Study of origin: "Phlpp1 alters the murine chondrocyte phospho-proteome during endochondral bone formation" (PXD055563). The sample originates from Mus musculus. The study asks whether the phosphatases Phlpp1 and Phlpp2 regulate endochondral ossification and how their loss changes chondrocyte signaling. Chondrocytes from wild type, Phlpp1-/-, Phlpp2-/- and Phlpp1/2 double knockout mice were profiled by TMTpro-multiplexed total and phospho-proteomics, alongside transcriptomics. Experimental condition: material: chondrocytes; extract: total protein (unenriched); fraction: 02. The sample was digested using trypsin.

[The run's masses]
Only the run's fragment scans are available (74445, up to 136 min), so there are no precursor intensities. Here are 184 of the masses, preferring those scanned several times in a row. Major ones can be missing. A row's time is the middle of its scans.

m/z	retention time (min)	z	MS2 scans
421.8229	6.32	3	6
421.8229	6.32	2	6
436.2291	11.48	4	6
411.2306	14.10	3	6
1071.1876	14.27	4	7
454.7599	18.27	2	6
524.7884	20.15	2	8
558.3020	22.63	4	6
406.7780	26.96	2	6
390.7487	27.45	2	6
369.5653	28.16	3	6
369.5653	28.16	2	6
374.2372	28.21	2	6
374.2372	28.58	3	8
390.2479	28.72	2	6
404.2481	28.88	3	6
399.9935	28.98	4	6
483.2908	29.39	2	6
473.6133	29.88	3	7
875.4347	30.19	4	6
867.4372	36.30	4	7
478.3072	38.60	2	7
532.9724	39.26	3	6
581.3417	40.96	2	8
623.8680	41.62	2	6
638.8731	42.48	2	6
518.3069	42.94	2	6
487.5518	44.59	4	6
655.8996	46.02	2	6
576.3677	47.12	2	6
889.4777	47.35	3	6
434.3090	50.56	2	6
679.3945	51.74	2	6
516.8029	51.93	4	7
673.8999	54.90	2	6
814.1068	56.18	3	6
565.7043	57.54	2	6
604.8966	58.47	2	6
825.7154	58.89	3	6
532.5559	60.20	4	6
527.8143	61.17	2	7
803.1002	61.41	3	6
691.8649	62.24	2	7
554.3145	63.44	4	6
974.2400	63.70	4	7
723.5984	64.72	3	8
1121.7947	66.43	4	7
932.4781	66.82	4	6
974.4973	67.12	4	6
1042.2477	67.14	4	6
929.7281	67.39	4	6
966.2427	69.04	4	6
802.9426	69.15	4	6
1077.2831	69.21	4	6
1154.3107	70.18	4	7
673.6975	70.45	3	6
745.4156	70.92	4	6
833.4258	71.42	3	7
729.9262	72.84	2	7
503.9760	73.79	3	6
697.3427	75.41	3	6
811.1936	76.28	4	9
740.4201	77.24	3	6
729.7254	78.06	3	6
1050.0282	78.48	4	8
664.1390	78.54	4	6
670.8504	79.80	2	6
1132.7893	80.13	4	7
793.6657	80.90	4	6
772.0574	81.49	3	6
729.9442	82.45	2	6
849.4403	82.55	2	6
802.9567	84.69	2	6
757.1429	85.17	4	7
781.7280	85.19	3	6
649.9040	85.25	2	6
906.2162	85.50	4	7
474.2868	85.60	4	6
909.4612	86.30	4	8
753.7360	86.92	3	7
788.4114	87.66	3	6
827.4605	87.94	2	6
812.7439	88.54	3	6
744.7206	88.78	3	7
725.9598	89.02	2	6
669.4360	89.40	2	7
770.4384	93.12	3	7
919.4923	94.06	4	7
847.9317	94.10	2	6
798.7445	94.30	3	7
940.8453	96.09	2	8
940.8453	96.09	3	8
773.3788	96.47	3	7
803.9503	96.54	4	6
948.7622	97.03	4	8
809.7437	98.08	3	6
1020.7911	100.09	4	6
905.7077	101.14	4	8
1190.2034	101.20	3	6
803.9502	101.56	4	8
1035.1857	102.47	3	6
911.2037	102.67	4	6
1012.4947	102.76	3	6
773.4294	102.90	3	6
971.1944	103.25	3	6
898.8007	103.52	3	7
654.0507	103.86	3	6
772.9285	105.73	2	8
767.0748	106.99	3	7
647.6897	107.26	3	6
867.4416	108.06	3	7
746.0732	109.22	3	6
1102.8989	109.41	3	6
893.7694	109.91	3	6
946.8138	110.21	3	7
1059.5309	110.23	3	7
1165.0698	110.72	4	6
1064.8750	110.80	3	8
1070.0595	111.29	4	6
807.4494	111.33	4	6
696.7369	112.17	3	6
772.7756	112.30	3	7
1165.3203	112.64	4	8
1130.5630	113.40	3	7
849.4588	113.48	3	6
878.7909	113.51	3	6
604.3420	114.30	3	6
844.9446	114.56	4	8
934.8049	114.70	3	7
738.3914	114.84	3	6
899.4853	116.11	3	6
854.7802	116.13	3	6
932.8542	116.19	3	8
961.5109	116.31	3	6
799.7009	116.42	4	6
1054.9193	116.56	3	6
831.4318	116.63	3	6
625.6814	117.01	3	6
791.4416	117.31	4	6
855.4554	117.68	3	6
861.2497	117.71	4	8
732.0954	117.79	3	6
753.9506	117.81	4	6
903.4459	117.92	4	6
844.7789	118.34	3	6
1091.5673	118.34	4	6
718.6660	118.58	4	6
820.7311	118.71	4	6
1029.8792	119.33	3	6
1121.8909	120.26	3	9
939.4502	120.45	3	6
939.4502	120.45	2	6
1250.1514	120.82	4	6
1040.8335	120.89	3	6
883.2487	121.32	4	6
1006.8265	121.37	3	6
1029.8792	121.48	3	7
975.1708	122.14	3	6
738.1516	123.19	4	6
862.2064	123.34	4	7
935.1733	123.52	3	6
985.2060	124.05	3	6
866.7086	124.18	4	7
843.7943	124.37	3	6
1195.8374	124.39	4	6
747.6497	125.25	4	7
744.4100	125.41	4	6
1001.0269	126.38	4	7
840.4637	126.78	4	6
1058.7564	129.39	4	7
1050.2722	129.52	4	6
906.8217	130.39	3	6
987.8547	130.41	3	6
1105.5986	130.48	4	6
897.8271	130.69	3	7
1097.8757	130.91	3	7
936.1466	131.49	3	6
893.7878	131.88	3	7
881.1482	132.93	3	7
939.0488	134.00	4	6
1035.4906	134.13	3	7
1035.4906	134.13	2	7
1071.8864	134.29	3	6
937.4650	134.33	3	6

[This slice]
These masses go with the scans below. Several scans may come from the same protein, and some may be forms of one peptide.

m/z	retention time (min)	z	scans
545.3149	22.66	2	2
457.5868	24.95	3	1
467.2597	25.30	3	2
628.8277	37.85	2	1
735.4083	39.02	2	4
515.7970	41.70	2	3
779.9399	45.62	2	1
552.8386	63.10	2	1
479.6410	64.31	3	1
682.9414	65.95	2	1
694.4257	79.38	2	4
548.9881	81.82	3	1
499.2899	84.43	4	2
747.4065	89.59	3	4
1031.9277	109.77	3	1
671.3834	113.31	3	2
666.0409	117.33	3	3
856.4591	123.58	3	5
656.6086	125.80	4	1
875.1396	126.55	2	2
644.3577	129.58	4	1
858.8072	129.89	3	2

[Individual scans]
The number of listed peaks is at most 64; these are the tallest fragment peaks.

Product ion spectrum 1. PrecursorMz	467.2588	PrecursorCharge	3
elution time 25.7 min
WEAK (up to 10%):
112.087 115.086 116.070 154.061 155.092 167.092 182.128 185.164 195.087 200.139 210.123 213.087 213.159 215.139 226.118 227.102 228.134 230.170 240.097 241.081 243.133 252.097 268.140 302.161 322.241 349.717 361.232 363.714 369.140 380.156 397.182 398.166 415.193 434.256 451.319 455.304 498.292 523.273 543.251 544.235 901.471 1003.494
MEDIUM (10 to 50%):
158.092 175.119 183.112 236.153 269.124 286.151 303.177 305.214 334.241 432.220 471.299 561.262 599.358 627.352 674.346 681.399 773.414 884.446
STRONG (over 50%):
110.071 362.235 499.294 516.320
Peptide call: [TMTpro]-GHQVIEEQR (very high, 99%)
Source protein: Pleckstrin homology-like domain family B member 1 (Phldb1, Q6PDH0)
Peak assignments:
175.119  y1
303.177  y2
432.220  y3
561.262  y4
674.346  y5
773.414  y6
901.471  y7
362.235  b1
499.294  b2
627.352  b3
363.714  b4^2+
158.092  y1-NH3
286.151  y2-NH3
415.193  y3-NH3
543.251  y4-H2O
544.235  y4-NH3
884.446  y7-NH3
334.241  a1
471.299  a2
599.358  a3
185.164  int. VI-CO
200.139  int. QV-CO
213.159  int. VI
215.139  int. IE-CO
228.134  int. QV
243.133  int. IE
110.071  immonium H
112.087  immonium R-NH3
305.214  whole tag

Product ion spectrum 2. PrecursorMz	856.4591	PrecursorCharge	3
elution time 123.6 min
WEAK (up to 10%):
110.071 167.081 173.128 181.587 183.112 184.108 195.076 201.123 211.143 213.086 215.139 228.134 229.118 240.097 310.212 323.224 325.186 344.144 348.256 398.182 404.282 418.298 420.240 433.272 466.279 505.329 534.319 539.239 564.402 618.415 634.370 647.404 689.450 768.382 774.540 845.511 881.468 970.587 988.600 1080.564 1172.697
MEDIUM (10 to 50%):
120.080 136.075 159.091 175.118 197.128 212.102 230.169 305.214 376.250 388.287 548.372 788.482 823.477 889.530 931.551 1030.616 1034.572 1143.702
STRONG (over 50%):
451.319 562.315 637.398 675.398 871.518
Peptide call: [TMTpro]-AGEIITVLDDSDPNWWK[TMTpro] (very high, 99%)
Source protein: Signal transducing adapter molecule 1 (Stam, P70297)
Peak assignments:
451.319  y1
637.398  y2
823.477  y3
1034.572  y5
376.250  b1
433.272  b2
562.315  b3
675.398  b4
788.482  b5
889.530  b6
988.600  b7
871.518  b6-H2O
970.587  b7-H2O
348.256  a1
534.319  a3
647.404  a4
173.128  int. TV-CO
183.112  int. TV-H2O
184.108  int. PN-CO
197.128  int. IT-H2O
201.123  int. TV
212.102  int. PN
213.086  int. DP
215.139  int. IT
229.118  int. LD
344.144  int. LDD
398.182  int. PNW
159.091  immonium W
305.214  whole tag

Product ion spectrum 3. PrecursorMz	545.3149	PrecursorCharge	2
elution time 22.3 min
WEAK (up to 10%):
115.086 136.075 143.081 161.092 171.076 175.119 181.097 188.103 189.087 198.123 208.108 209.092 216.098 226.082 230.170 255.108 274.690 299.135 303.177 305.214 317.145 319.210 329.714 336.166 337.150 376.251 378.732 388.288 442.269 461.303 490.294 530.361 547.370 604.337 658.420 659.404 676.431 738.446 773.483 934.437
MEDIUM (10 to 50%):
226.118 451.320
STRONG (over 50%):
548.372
Peptide call: TSQPQPK[TMTpro] (very high, 99%)
Source protein: Uncharacterized protein C11orf98 homolog (Q9D937)
Peak assignments:
451.320  y1
548.372  y2
676.431  y3
773.483  y4
189.087  b2
317.145  b3
530.361  y2-H2O
658.420  y3-H2O
659.404  y3-NH3
378.732  y4-NH3^2+
171.076  b2-H2O
299.135  b3-H2O
161.092  a2
188.103  int. SQ-CO
198.123  int. QP-CO
216.098  int. SQ
226.118  int. QP
305.214  whole tag

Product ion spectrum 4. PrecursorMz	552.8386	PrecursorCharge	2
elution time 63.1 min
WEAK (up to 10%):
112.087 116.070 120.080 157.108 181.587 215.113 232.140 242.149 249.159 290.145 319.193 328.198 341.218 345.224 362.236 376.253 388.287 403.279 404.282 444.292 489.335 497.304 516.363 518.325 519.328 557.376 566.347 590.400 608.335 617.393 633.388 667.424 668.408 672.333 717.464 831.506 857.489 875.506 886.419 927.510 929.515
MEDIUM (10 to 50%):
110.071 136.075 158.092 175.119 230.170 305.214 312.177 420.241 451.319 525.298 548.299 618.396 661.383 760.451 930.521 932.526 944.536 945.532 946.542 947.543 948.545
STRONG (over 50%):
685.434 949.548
Peptide call: [TMTpro]-DQLVLGR (very high, 99%)
Source protein: Platelet-derived growth factor receptor beta (Pdgfrb, P05622) (or a close relative)
Peak assignments:
175.119  y1
232.140  y2
345.224  y3
444.292  y4
557.376  y5
685.434  y6
420.241  b1
548.299  b2
661.383  b3
760.451  b4
157.108  y1-H2O
158.092  y1-NH3
215.113  y2-NH3
328.198  y3-NH3
668.408  y6-NH3
633.388  a3
341.218  int. QLV
112.087  immonium R-NH3
305.214  whole tag

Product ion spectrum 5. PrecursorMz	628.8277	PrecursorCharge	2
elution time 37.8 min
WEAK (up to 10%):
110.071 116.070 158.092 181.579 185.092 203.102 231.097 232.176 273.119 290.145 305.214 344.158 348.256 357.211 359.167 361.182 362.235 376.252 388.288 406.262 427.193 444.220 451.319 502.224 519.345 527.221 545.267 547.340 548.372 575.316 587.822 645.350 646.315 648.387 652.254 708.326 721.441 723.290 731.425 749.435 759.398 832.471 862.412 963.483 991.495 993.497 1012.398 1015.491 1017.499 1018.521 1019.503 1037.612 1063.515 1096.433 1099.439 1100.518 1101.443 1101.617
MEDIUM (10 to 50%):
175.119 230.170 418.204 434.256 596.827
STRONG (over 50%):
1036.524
Peptide call: [TMTpro]-EITTM[Oxidation]ADR (very high, 99%)
Source protein: Transcription initiation factor IIB (Gtf2b, P62915)
Peak assignments:
175.119  y1
290.145  y2
361.182  y3
434.256  b1
547.340  b2
648.387  b3
749.435  b4
158.092  y1-NH3
273.119  y2-NH3
344.158  y3-NH3
444.220  y4-CH4SO
545.267  y5-CH4SO
646.315  y6-CH4SO
759.398  y7-CH4SO
731.425  b4-H2O
832.471  b5-CH4SO
406.262  a1
519.345  a2
721.441  a4
596.827  parent-CH4SO^2+
305.214  whole tag

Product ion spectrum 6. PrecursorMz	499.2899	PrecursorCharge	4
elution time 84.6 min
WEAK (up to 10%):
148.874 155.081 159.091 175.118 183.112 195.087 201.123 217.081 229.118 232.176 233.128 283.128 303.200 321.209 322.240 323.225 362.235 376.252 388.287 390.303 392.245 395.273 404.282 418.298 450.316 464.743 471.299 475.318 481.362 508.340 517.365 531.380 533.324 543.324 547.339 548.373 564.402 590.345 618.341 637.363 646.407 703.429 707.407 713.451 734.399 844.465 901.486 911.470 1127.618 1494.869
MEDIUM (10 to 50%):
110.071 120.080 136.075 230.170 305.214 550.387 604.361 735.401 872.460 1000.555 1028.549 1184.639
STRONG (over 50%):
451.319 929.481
Peptide call: [TMTpro]-IDAMHGVVGPYVK[TMTpro] (very high, 99%)
Source protein: Phosphoglucomutase-1 (Pgm1, Q9D0F9)
Peak assignments:
451.319  y1
550.387  y2
713.451  y3
418.298  b1
533.324  b2
604.361  b3
735.401  b4
872.460  b5
929.481  b6
1028.549  b7
1127.618  b8
1184.639  b9
911.470  b6-H2O
390.303  a1
707.407  a4
844.465  a5
901.486  a6
1000.555  a7
155.081  int. GP
195.087  int. HG
110.071  immonium H
136.075  immonium Y
305.214  whole tag

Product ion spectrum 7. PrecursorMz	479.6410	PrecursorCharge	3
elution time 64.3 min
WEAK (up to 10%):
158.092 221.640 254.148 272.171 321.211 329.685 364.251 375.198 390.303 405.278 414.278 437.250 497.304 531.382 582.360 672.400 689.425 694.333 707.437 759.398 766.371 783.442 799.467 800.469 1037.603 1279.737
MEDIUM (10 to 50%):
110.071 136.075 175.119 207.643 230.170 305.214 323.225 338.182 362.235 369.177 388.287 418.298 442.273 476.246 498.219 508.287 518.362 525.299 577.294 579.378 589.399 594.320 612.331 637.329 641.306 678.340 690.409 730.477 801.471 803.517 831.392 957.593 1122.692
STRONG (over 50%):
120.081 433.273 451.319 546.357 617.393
Peptide call: [TMTpro]-QLALQQK[TMTpro] (very high, 99%)
Source protein: Pleckstrin homology-like domain family B member 1 (Phldb1, Q6PDH0) (or a close relative)
Peak assignments:
451.319  y1
579.378  y2
707.437  y3
433.273  b1
546.357  b2
617.393  b3
730.477  b4
689.425  y3-H2O
690.409  y3-NH3
405.278  a1
518.362  a2
589.399  a3
305.214  whole tag

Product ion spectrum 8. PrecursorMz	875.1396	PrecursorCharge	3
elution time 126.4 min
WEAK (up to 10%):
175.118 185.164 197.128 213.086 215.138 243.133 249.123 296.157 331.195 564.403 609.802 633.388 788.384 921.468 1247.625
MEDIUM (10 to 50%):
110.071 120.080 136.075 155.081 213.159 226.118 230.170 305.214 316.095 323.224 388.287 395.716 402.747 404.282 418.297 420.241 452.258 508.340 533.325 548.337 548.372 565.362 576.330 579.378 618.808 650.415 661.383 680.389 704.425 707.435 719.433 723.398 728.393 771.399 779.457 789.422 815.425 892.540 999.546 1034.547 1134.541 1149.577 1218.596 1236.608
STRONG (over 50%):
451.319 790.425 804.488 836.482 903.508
Peptide call: [TMTpro]-DLQEIMDSLVLEEPGAAGK[TMTpro] (very high, 99%)
Source protein: Pleckstrin homology-like domain family B member 1 (Phldb1, Q6PDH0)
Peak assignments:
451.319  y1
508.340  y2
579.378  y3
650.415  y4
707.435  y5
804.488  y6
402.747  y6^2+
420.241  b1
533.325  b2
661.383  b3
790.425  b4
903.508  b5
1034.547  b6
1149.577  b7
1236.608  b8
1218.596  b8-H2O
633.388  a3
155.081  int. PG
185.164  int. LV-CO
213.159  int. LV
215.138  int. EI-CO
226.118  int. PGA
243.133  int. EI
305.214  whole tag

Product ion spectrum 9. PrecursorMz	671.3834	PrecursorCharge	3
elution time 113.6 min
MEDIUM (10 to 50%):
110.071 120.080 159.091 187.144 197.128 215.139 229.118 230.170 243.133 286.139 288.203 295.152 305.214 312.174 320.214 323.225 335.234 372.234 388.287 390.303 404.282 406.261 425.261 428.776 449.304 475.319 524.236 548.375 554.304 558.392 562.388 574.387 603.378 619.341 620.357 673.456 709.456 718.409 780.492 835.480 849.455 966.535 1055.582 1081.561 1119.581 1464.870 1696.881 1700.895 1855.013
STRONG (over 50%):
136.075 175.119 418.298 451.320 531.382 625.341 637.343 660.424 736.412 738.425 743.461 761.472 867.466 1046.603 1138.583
Peptide call: [TMTpro]-LLETLGDVEIAELHR (very high, 99%)
Source protein: Platelet-derived growth factor receptor beta (Pdgfrb, P05622)
Peak assignments:
175.119  y1
312.174  y2
425.261  y3
554.304  y4
625.341  y5
738.425  y6
867.466  y7
966.535  y8
1081.561  y9
1138.583  y10
418.298  b1
531.382  b2
660.424  b3
761.472  b4
1046.603  b7
295.152  y2-NH3
849.455  y7-H2O
743.461  b4-H2O
390.303  a1
187.144  int. TL-CO
197.128  int. TL-H2O
215.139  int. TL
229.118  int. VE
243.133  int. LE
286.139  int. LGD
110.071  immonium H
305.214  whole tag

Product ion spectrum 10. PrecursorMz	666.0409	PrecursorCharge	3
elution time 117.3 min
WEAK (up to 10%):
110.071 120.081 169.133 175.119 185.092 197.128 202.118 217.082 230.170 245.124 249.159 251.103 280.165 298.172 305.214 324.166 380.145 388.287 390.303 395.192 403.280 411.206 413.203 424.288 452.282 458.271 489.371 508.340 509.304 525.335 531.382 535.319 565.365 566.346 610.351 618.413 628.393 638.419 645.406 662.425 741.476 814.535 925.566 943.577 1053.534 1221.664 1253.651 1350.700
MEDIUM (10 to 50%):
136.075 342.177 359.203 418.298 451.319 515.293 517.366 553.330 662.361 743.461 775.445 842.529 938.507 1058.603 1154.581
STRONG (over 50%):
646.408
Peptide call: [TMTpro]-LVEPVTDYLFGVPSR (very high, 99%)
Source protein: Platelet-derived growth factor receptor beta (Pdgfrb, P05622)
Peak assignments:
175.119  y1
359.203  y3
458.271  y4
515.293  y5
662.361  y6
775.445  y7
938.507  y8
1053.534  y9
1154.581  y10
1253.651  y11
1350.700  y12
418.298  b1
517.366  b2
646.408  b3
743.461  b4
842.529  b5
943.577  b6
1058.603  b7
1221.664  b8
245.124  y2-NH3
342.177  y3-NH3
628.393  b3-H2O
925.566  b6-H2O
390.303  a1
489.371  a2
618.413  a3
814.535  a5
169.133  int. PV-CO
185.092  int. PS
197.128  int. PV
217.082  int. TD
380.145  int. TDY
413.203  int. PVTD
120.081  immonium F
136.075  immonium Y
305.214  whole tag

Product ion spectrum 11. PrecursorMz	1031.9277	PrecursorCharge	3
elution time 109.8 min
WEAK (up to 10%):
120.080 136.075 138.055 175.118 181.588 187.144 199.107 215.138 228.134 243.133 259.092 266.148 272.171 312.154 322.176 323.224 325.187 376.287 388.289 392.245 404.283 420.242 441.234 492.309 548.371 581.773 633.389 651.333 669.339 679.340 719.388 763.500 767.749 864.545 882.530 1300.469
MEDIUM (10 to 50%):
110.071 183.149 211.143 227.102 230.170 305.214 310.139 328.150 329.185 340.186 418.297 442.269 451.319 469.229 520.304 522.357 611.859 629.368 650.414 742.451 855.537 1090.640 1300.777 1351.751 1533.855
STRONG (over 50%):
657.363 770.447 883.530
Peptide call: [TMTpro]-SQHIIPLEEVTLEPLPETLQAK[TMTpro] (very high, 99%)
Source protein: Pleckstrin homology domain-containing family F member 1 (Plekhf1, Q3TB82)
Peak assignments:
451.319  y1
522.357  y2
650.414  y3
763.500  y4
864.545  y5
1090.640  y7
1300.777  y9
392.245  b1
520.304  b2
657.363  b3
329.185  b3^2+
770.447  b4
883.530  b5
442.269  b5^2+
611.859  b8^2+
1351.751  b9
633.389  y3-NH3
1533.855  b11-H2O
492.309  a2
629.368  a3
742.451  a4
855.537  a5
183.149  int. IP-CO
187.144  int. TL-CO
199.107  int. EP-CO
211.143  int. IP
215.138  int. TL
227.102  int. EP
243.133  int. LE
259.092  int. EE
310.139  int. PET-H2O
322.176  int. PLE-H2O
328.150  int. PET
340.186  int. PLE
441.234  int. TLEP
469.229  int. PLEE
669.339  int. PLEEVT
110.071  immonium H
305.214  whole tag

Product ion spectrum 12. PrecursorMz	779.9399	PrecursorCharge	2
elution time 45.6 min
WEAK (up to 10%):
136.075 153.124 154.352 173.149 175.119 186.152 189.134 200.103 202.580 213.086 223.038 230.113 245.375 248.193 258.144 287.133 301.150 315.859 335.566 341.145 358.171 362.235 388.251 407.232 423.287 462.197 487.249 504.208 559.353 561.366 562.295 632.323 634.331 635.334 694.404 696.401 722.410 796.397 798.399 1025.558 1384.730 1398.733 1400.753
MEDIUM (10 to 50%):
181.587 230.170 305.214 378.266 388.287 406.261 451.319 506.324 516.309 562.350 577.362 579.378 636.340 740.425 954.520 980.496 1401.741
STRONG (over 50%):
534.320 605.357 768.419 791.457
Peptide call: [TMTpro]-TQAYPDQK[TMTpro] (very high, 99%)
Source protein: Phosphoglucomutase-1 (Pgm1, Q9D0F9)
Peak assignments:
451.319  y1
579.378  y2
694.404  y3
791.457  y4
954.520  y5
1025.558  y6
406.261  b1
534.320  b2
605.357  b3
768.419  b4
980.496  b6
561.366  y2-H2O
562.350  y2-NH3
516.309  b2-H2O
378.266  a1
506.324  a2
577.362  a3
740.425  a4
200.103  int. QA
213.086  int. PD
341.145  int. PDQ
504.208  int. YPDQ
136.075  immonium Y
305.214  whole tag

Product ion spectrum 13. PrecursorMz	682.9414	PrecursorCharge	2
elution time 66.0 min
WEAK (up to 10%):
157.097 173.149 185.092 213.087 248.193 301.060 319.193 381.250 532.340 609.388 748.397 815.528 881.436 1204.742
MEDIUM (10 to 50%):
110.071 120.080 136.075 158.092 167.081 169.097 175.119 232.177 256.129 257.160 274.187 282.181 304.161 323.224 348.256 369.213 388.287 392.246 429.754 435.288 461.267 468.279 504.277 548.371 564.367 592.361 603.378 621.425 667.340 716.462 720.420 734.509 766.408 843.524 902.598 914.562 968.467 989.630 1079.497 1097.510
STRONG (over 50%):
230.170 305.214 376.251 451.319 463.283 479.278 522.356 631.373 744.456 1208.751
Peptide call: [TMTpro]-ASPALVAK[TMTpro] (very high, 99%)
Source protein: Signal transducing adapter molecule 1 (Stam, P70297)
Peak assignments:
451.319  y1
522.356  y2
621.425  y3
734.509  y4
902.598  y6
989.630  y7
376.251  b1
463.283  b2
631.373  b4
744.456  b5
843.524  b6
914.562  b7
348.256  a1
435.288  a2
532.340  a3
603.378  a4
716.462  a5
815.528  a6
256.129  int. SPA
282.181  int. PAL
369.213  int. SPAL
381.250  int. PALV
305.214  whole tag

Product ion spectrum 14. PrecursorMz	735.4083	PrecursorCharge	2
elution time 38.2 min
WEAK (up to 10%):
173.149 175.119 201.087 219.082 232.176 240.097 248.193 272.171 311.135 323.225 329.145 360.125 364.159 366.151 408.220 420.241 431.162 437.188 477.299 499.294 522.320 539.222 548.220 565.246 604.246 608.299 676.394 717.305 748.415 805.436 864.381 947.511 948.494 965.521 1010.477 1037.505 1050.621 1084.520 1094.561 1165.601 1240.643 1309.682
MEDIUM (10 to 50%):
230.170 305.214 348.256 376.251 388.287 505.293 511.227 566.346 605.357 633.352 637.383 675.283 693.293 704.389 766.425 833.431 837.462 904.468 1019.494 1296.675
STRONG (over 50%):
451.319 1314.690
Peptide call: [TMTpro]-AEQAEADK[TMTpro] (very high, 99%)
Source protein: Tropomyosin beta chain (Tpm2, P58774) (or a close relative)
Peak assignments:
451.319  y1
566.346  y2
637.383  y3
766.425  y4
837.462  y5
965.521  y6
1094.561  y7
376.251  b1
505.293  b2
633.352  b3
704.389  b4
833.431  b5
904.468  b6
1019.494  b7
748.415  y4-H2O
947.511  y6-H2O
948.494  y6-NH3
348.256  a1
477.299  a2
605.357  a3
676.394  a4
805.436  a5
201.087  int. AE
311.135  int. EQA-H2O
329.145  int. EQA
305.214  whole tag

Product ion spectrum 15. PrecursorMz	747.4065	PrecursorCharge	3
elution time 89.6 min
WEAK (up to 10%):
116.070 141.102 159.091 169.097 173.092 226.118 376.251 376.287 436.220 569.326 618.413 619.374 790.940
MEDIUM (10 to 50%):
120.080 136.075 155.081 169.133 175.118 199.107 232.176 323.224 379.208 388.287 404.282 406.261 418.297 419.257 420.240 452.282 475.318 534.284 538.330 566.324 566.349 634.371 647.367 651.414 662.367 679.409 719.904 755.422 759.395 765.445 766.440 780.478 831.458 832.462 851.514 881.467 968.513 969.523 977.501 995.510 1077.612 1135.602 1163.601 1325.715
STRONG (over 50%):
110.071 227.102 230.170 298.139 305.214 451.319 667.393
Peptide call: [TMTpro]-FNISN[Deamidated]GGPAPEAITDK[TMTpro] (very high, 99%)
Source protein: Phosphoglucomutase-1 (Pgm1, Q9D0F9)
Peak assignments:
451.319  y1
566.349  y2
667.393  y3
780.478  y4
851.514  y5
1077.612  y7
452.282  b1
566.324  b2
679.409  b3
766.440  b4
881.467  b5
995.510  b7
1163.601  b9
977.501  b7-H2O
538.330  a2
651.414  a3
1135.602  a9
226.118  int. GPA
298.139  int. APE
120.080  immonium F
305.214  whole tag

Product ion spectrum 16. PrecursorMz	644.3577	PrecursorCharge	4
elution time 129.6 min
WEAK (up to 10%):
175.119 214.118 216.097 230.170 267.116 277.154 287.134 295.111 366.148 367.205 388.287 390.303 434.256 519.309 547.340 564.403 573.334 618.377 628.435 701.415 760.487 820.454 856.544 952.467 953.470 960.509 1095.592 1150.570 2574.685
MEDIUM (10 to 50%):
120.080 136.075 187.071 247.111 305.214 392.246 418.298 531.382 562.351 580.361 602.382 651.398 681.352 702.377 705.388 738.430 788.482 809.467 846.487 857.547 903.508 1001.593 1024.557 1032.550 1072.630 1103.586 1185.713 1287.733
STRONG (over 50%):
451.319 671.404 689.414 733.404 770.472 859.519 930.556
Peptide call: [TMTpro]-SPISVAAAAIYMASQASAEK[TMTpro] (very high, 99%)
Source protein: Transcription initiation factor IIB (Gtf2b, P62915)
Peak assignments:
451.319  y1
580.361  y2
651.398  y3
738.430  y4
809.467  y5
1024.557  y7
1095.592  y8
392.246  b1
602.382  b3
689.414  b4
788.482  b5
859.519  b6
930.556  b7
1001.593  b8
1072.630  b9
1185.713  b10
562.351  y2-H2O
671.404  b4-H2O
770.472  b5-H2O
760.487  a5
214.118  int. AAA
216.097  int. SQ
267.116  int. YM-CO
277.154  int. IY
287.134  int. ASQ
295.111  int. YM
366.148  int. YMA
136.075  immonium Y
305.214  whole tag

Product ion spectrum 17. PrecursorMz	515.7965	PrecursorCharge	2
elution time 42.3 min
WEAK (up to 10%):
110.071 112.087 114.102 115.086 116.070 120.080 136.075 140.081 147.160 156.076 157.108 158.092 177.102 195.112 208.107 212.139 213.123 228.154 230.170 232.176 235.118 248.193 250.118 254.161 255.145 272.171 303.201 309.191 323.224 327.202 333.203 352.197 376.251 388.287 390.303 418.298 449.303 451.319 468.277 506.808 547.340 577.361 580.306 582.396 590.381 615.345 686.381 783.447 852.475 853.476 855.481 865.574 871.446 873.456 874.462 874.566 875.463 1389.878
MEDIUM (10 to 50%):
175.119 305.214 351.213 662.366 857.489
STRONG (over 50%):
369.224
Peptide call: unidentified

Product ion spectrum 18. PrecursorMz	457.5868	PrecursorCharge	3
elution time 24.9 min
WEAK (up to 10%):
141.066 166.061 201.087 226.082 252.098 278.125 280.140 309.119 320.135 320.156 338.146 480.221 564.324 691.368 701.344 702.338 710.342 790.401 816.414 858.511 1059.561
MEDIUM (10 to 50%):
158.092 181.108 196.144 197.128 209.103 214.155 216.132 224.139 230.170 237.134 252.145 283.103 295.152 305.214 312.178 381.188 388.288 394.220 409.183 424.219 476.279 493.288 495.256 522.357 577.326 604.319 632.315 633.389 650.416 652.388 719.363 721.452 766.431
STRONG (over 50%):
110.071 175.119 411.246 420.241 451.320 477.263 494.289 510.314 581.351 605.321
Peptide call: [TMTpro]-N[Deamidated]GQNAAVVHR (very high, 99%)
Source protein: Torsin-1A-interacting protein 1 (Tor1aip1, Q921T2)
Peak assignments:
175.119  y1
312.178  y2
411.246  y3
510.314  y4
581.351  y5
652.388  y6
766.431  y7
420.241  b1
477.263  b2
605.321  b3
719.363  b4
790.401  b5
158.092  y1-NH3
295.152  y2-NH3
394.220  y3-NH3
493.288  y4-NH3
564.324  y5-NH3
702.338  b4-NH3
577.326  a3
691.368  a4
237.134  int. VH
110.071  immonium H
305.214  whole tag

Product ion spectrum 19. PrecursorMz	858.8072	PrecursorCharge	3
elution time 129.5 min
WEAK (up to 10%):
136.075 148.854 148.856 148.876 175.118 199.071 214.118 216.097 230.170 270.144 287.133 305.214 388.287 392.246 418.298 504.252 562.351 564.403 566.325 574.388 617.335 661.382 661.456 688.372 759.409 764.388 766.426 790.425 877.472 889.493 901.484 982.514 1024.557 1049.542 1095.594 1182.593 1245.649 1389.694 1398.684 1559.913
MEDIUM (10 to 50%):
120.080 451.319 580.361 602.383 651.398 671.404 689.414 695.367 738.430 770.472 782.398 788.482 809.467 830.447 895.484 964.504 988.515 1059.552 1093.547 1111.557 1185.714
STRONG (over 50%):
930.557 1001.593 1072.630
The same neutral mass as scan 16, in a different charge state and at about the same time. The peaks in common include that scan's b10, y1, y2, y3, y4, y5, y7 and y8.
Peptide call: [TMTpro]-SPISVAAAAIYMASQASAEK[TMTpro] (very high, 99%)
Source protein: Transcription initiation factor IIB (Gtf2b, P62915)
Peak assignments:
451.319  y1
580.361  y2
651.398  y3
738.430  y4
809.467  y5
1024.557  y7
1095.594  y8
1389.694  y10
392.246  b1
602.383  b3
689.414  b4
788.482  b5
930.557  b7
1001.593  b8
1072.630  b9
1185.714  b10
562.351  y2-H2O
671.404  b4-H2O
770.472  b5-H2O
574.388  a3
214.118  int. AAA
216.097  int. SQ
287.133  int. ASQ
136.075  immonium Y
305.214  whole tag
Probable co-eluting peptide: [TMTpro]-DQLEVVQEAVLPADIMFSLR, 3+, precursor 859.80. Ions: y1 175.118, b3 661.382, y6 766.426, b4 790.425, b5 889.493, y9 1049.542

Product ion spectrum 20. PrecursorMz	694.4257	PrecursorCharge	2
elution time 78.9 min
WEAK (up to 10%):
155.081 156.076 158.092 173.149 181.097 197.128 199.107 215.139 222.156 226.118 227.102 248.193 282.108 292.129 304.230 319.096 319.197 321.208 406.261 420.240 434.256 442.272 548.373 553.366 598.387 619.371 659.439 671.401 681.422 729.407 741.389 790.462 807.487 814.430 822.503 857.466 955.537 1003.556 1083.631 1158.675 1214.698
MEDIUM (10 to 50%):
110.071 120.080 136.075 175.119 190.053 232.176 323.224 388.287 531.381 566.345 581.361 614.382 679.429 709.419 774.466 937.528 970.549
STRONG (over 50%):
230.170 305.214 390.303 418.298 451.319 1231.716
Peptide call: [TMTpro]-LLGEGYK[TMTpro] (very high, 98%)
Source protein: Platelet-derived growth factor receptor beta (Pdgfrb, P05622)
Peak assignments:
451.319  y1
614.382  y2
671.401  y3
857.466  y5
970.549  y6
418.298  b1
531.381  b2
774.466  b5
937.528  b6
390.303  a1
136.075  immonium Y
305.214  whole tag

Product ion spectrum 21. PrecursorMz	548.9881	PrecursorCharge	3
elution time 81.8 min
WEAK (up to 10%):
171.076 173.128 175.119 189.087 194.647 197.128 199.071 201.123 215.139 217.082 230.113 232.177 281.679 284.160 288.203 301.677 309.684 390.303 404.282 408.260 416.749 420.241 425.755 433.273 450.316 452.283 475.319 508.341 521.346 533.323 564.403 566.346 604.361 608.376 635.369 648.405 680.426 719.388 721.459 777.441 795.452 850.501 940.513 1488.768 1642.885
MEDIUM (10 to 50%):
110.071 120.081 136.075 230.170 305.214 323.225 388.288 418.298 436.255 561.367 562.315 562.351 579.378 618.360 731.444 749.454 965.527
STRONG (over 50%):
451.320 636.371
Peptide call: [TMTpro]-MISLTDTQK[TMTpro] (very high, 99%)
Source protein: Vesicle transport protein GOT1B (Golt1b, Q9CR60)
Peak assignments:
451.320  y1
579.378  y2
680.426  y3
795.452  y4
436.255  b1
636.371  b3
749.454  b4
850.501  b5
965.527  b6
561.367  y2-H2O
562.351  y2-NH3
281.679  y2-NH3^2+
777.441  y4-H2O
618.360  b3-H2O
731.444  b4-H2O
408.260  a1
521.346  a2
608.376  a3
721.459  a4
173.128  int. IS-CO
189.087  int. TD-CO
197.128  int. LT-H2O
199.071  int. TD-H2O
201.123  int. IS
215.139  int. LT
217.082  int. TD
230.113  int. TQ
305.214  whole tag

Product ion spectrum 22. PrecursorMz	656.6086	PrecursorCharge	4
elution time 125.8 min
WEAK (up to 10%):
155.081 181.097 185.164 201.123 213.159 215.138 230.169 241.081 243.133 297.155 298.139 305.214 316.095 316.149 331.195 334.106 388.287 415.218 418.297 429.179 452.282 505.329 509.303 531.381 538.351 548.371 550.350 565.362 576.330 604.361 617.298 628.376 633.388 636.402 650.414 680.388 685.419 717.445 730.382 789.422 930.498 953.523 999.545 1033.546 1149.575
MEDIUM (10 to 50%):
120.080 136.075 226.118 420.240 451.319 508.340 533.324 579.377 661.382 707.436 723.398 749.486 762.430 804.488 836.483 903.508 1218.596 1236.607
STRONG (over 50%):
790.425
Same neutral mass as scan 8, at another charge. Shared peaks include that scan's b7, b8, y1, y2, y3, y4, y5 and y6.
Peptide call: [TMTpro]-DLQEIMDSLVLEEPGAAGK[TMTpro] (very high, 99%)
Source protein: Pleckstrin homology-like domain family B member 1 (Phldb1, Q6PDH0)
Peak assignments:
451.319  y1
508.340  y2
579.377  y3
650.414  y4
707.436  y5
804.488  y6
420.240  b1
533.324  b2
661.382  b3
790.425  b4
903.508  b5
1149.575  b7
1236.607  b8
1218.596  b8-H2O
505.329  a2
633.388  a3
762.430  a4
155.081  int. PG
185.164  int. LV-CO
201.123  int. SL
213.159  int. LV
215.138  int. EI-CO
226.118  int. PGA
243.133  int. EI
297.155  int. PGAA
298.139  int. DSL-H2O
316.095  int. MDS-H2O
316.149  int. DSL
334.106  int. MDS
415.218  int. DSLV
305.214  whole tag

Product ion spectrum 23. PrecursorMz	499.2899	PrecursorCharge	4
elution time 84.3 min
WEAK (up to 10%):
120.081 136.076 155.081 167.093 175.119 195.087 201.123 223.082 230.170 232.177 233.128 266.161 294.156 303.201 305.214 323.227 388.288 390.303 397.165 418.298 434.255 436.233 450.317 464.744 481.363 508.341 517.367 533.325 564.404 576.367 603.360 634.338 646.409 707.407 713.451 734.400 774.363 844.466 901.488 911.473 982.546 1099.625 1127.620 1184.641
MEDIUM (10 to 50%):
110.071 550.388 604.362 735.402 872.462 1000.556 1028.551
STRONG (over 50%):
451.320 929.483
The same precursor as scan 6 and at about the same time. The peaks in common include that scan's b5, b6, b7, b8, b9, y1, y2 and y3.
Peptide call: [TMTpro]-IDAMHGVVGPYVK[TMTpro] (very high, 99%)
Source protein: Phosphoglucomutase-1 (Pgm1, Q9D0F9)
Peak assignments:
451.320  y1
550.388  y2
713.451  y3
418.298  b1
533.325  b2
604.362  b3
735.402  b4
872.462  b5
929.483  b6
1028.551  b7
1127.620  b8
1184.641  b9
911.473  b6-H2O
390.303  a1
576.367  a3
707.407  a4
844.466  a5
901.488  a6
1000.556  a7
1099.625  a8
155.081  int. GP
167.093  int. HG-CO
195.087  int. HG
294.156  int. HGV
397.165  int. AMHG
110.071  immonium H
136.076  immonium Y
305.214  whole tag

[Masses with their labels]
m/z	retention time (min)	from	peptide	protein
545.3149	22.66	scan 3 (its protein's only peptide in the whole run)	TSQPQPK[TMTpro]	Uncharacterized protein C11orf98 homolog (Q9D937) (rests on one peptide)
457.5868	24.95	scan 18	[TMTpro]-N[Deamidated]GQNAAVVHR	Tor1aip1
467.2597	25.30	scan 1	[TMTpro]-GHQVIEEQR	Phldb1
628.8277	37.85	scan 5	[TMTpro]-EITTM[Oxidation]ADR	Gtf2b
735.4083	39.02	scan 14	[TMTpro]-AEQAEADK[TMTpro]	Tpm2 (or a close relative)
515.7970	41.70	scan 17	unknown	-
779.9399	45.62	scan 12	[TMTpro]-TQAYPDQK[TMTpro]	Pgm1
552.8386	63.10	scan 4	[TMTpro]-DQLVLGR	Pdgfrb (or a close relative)
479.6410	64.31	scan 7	[TMTpro]-QLALQQK[TMTpro]	Phldb1 (or a close relative)
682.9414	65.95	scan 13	[TMTpro]-ASPALVAK[TMTpro]	Stam
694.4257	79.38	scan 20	[TMTpro]-LLGEGYK[TMTpro]	Pdgfrb
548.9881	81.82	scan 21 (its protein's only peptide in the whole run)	[TMTpro]-MISLTDTQK[TMTpro]	Golt1b (rests on one peptide)
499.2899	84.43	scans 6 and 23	[TMTpro]-IDAMHGVVGPYVK[TMTpro]	Pgm1
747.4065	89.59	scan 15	[TMTpro]-FNISN[Deamidated]GGPAPEAITDK[TMTpro]	Pgm1
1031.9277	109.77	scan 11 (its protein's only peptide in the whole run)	[TMTpro]-SQHIIPLEEVTLEPLPETLQAK[TMTpro]	Plekhf1 (rests on one peptide)
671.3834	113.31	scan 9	[TMTpro]-LLETLGDVEIAELHR	Pdgfrb
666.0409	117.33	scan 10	[TMTpro]-LVEPVTDYLFGVPSR	Pdgfrb
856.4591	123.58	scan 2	[TMTpro]-AGEIITVLDDSDPNWWK[TMTpro]	Stam
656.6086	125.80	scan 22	[TMTpro]-DLQEIMDSLVLEEPGAAGK[TMTpro]	Phldb1
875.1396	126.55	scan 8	[TMTpro]-DLQEIMDSLVLEEPGAAGK[TMTpro]	Phldb1
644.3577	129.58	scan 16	[TMTpro]-SPISVAAAAIYMASQASAEK[TMTpro]	Gtf2b
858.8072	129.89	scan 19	[TMTpro]-SPISVAAAAIYMASQASAEK[TMTpro]	Gtf2b

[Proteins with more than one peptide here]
- Scans 1, 7, 8 and 22: 3 peptides of Pleckstrin homology-like domain family B member 1 (Phldb1, Q6PDH0). These scans cover residues 196-214 and 1039-1054 of its 1371 residues. 1 of the peptides could also come from a close relative.
- Scans 2 and 13: 2 peptides of Signal transducing adapter molecule 1 (Stam, P70297). These scans cover residues 155-162 and 233-249 of its 548 residues.
- Scans 4, 9, 10 and 20: 4 peptides of Platelet-derived growth factor receptor beta (Pdgfrb, P05622). These scans cover residues 256-270, 317-331, 597-603 and 960-966 of its 1098 residues. 1 of the peptides could also come from a close relative.
- Scans 5, 16 and 19: 2 peptides of Transcription initiation factor IIB (Gtf2b, P62915). These scans cover residues 120-127 and 249-268 of its 316 residues.
- Scans 6, 12, 15 and 23: 3 peptides of Phosphoglucomutase-1 (Pgm1, Q9D0F9). These scans cover residues 9-16, 131-146 and 222-234 of its 562 residues.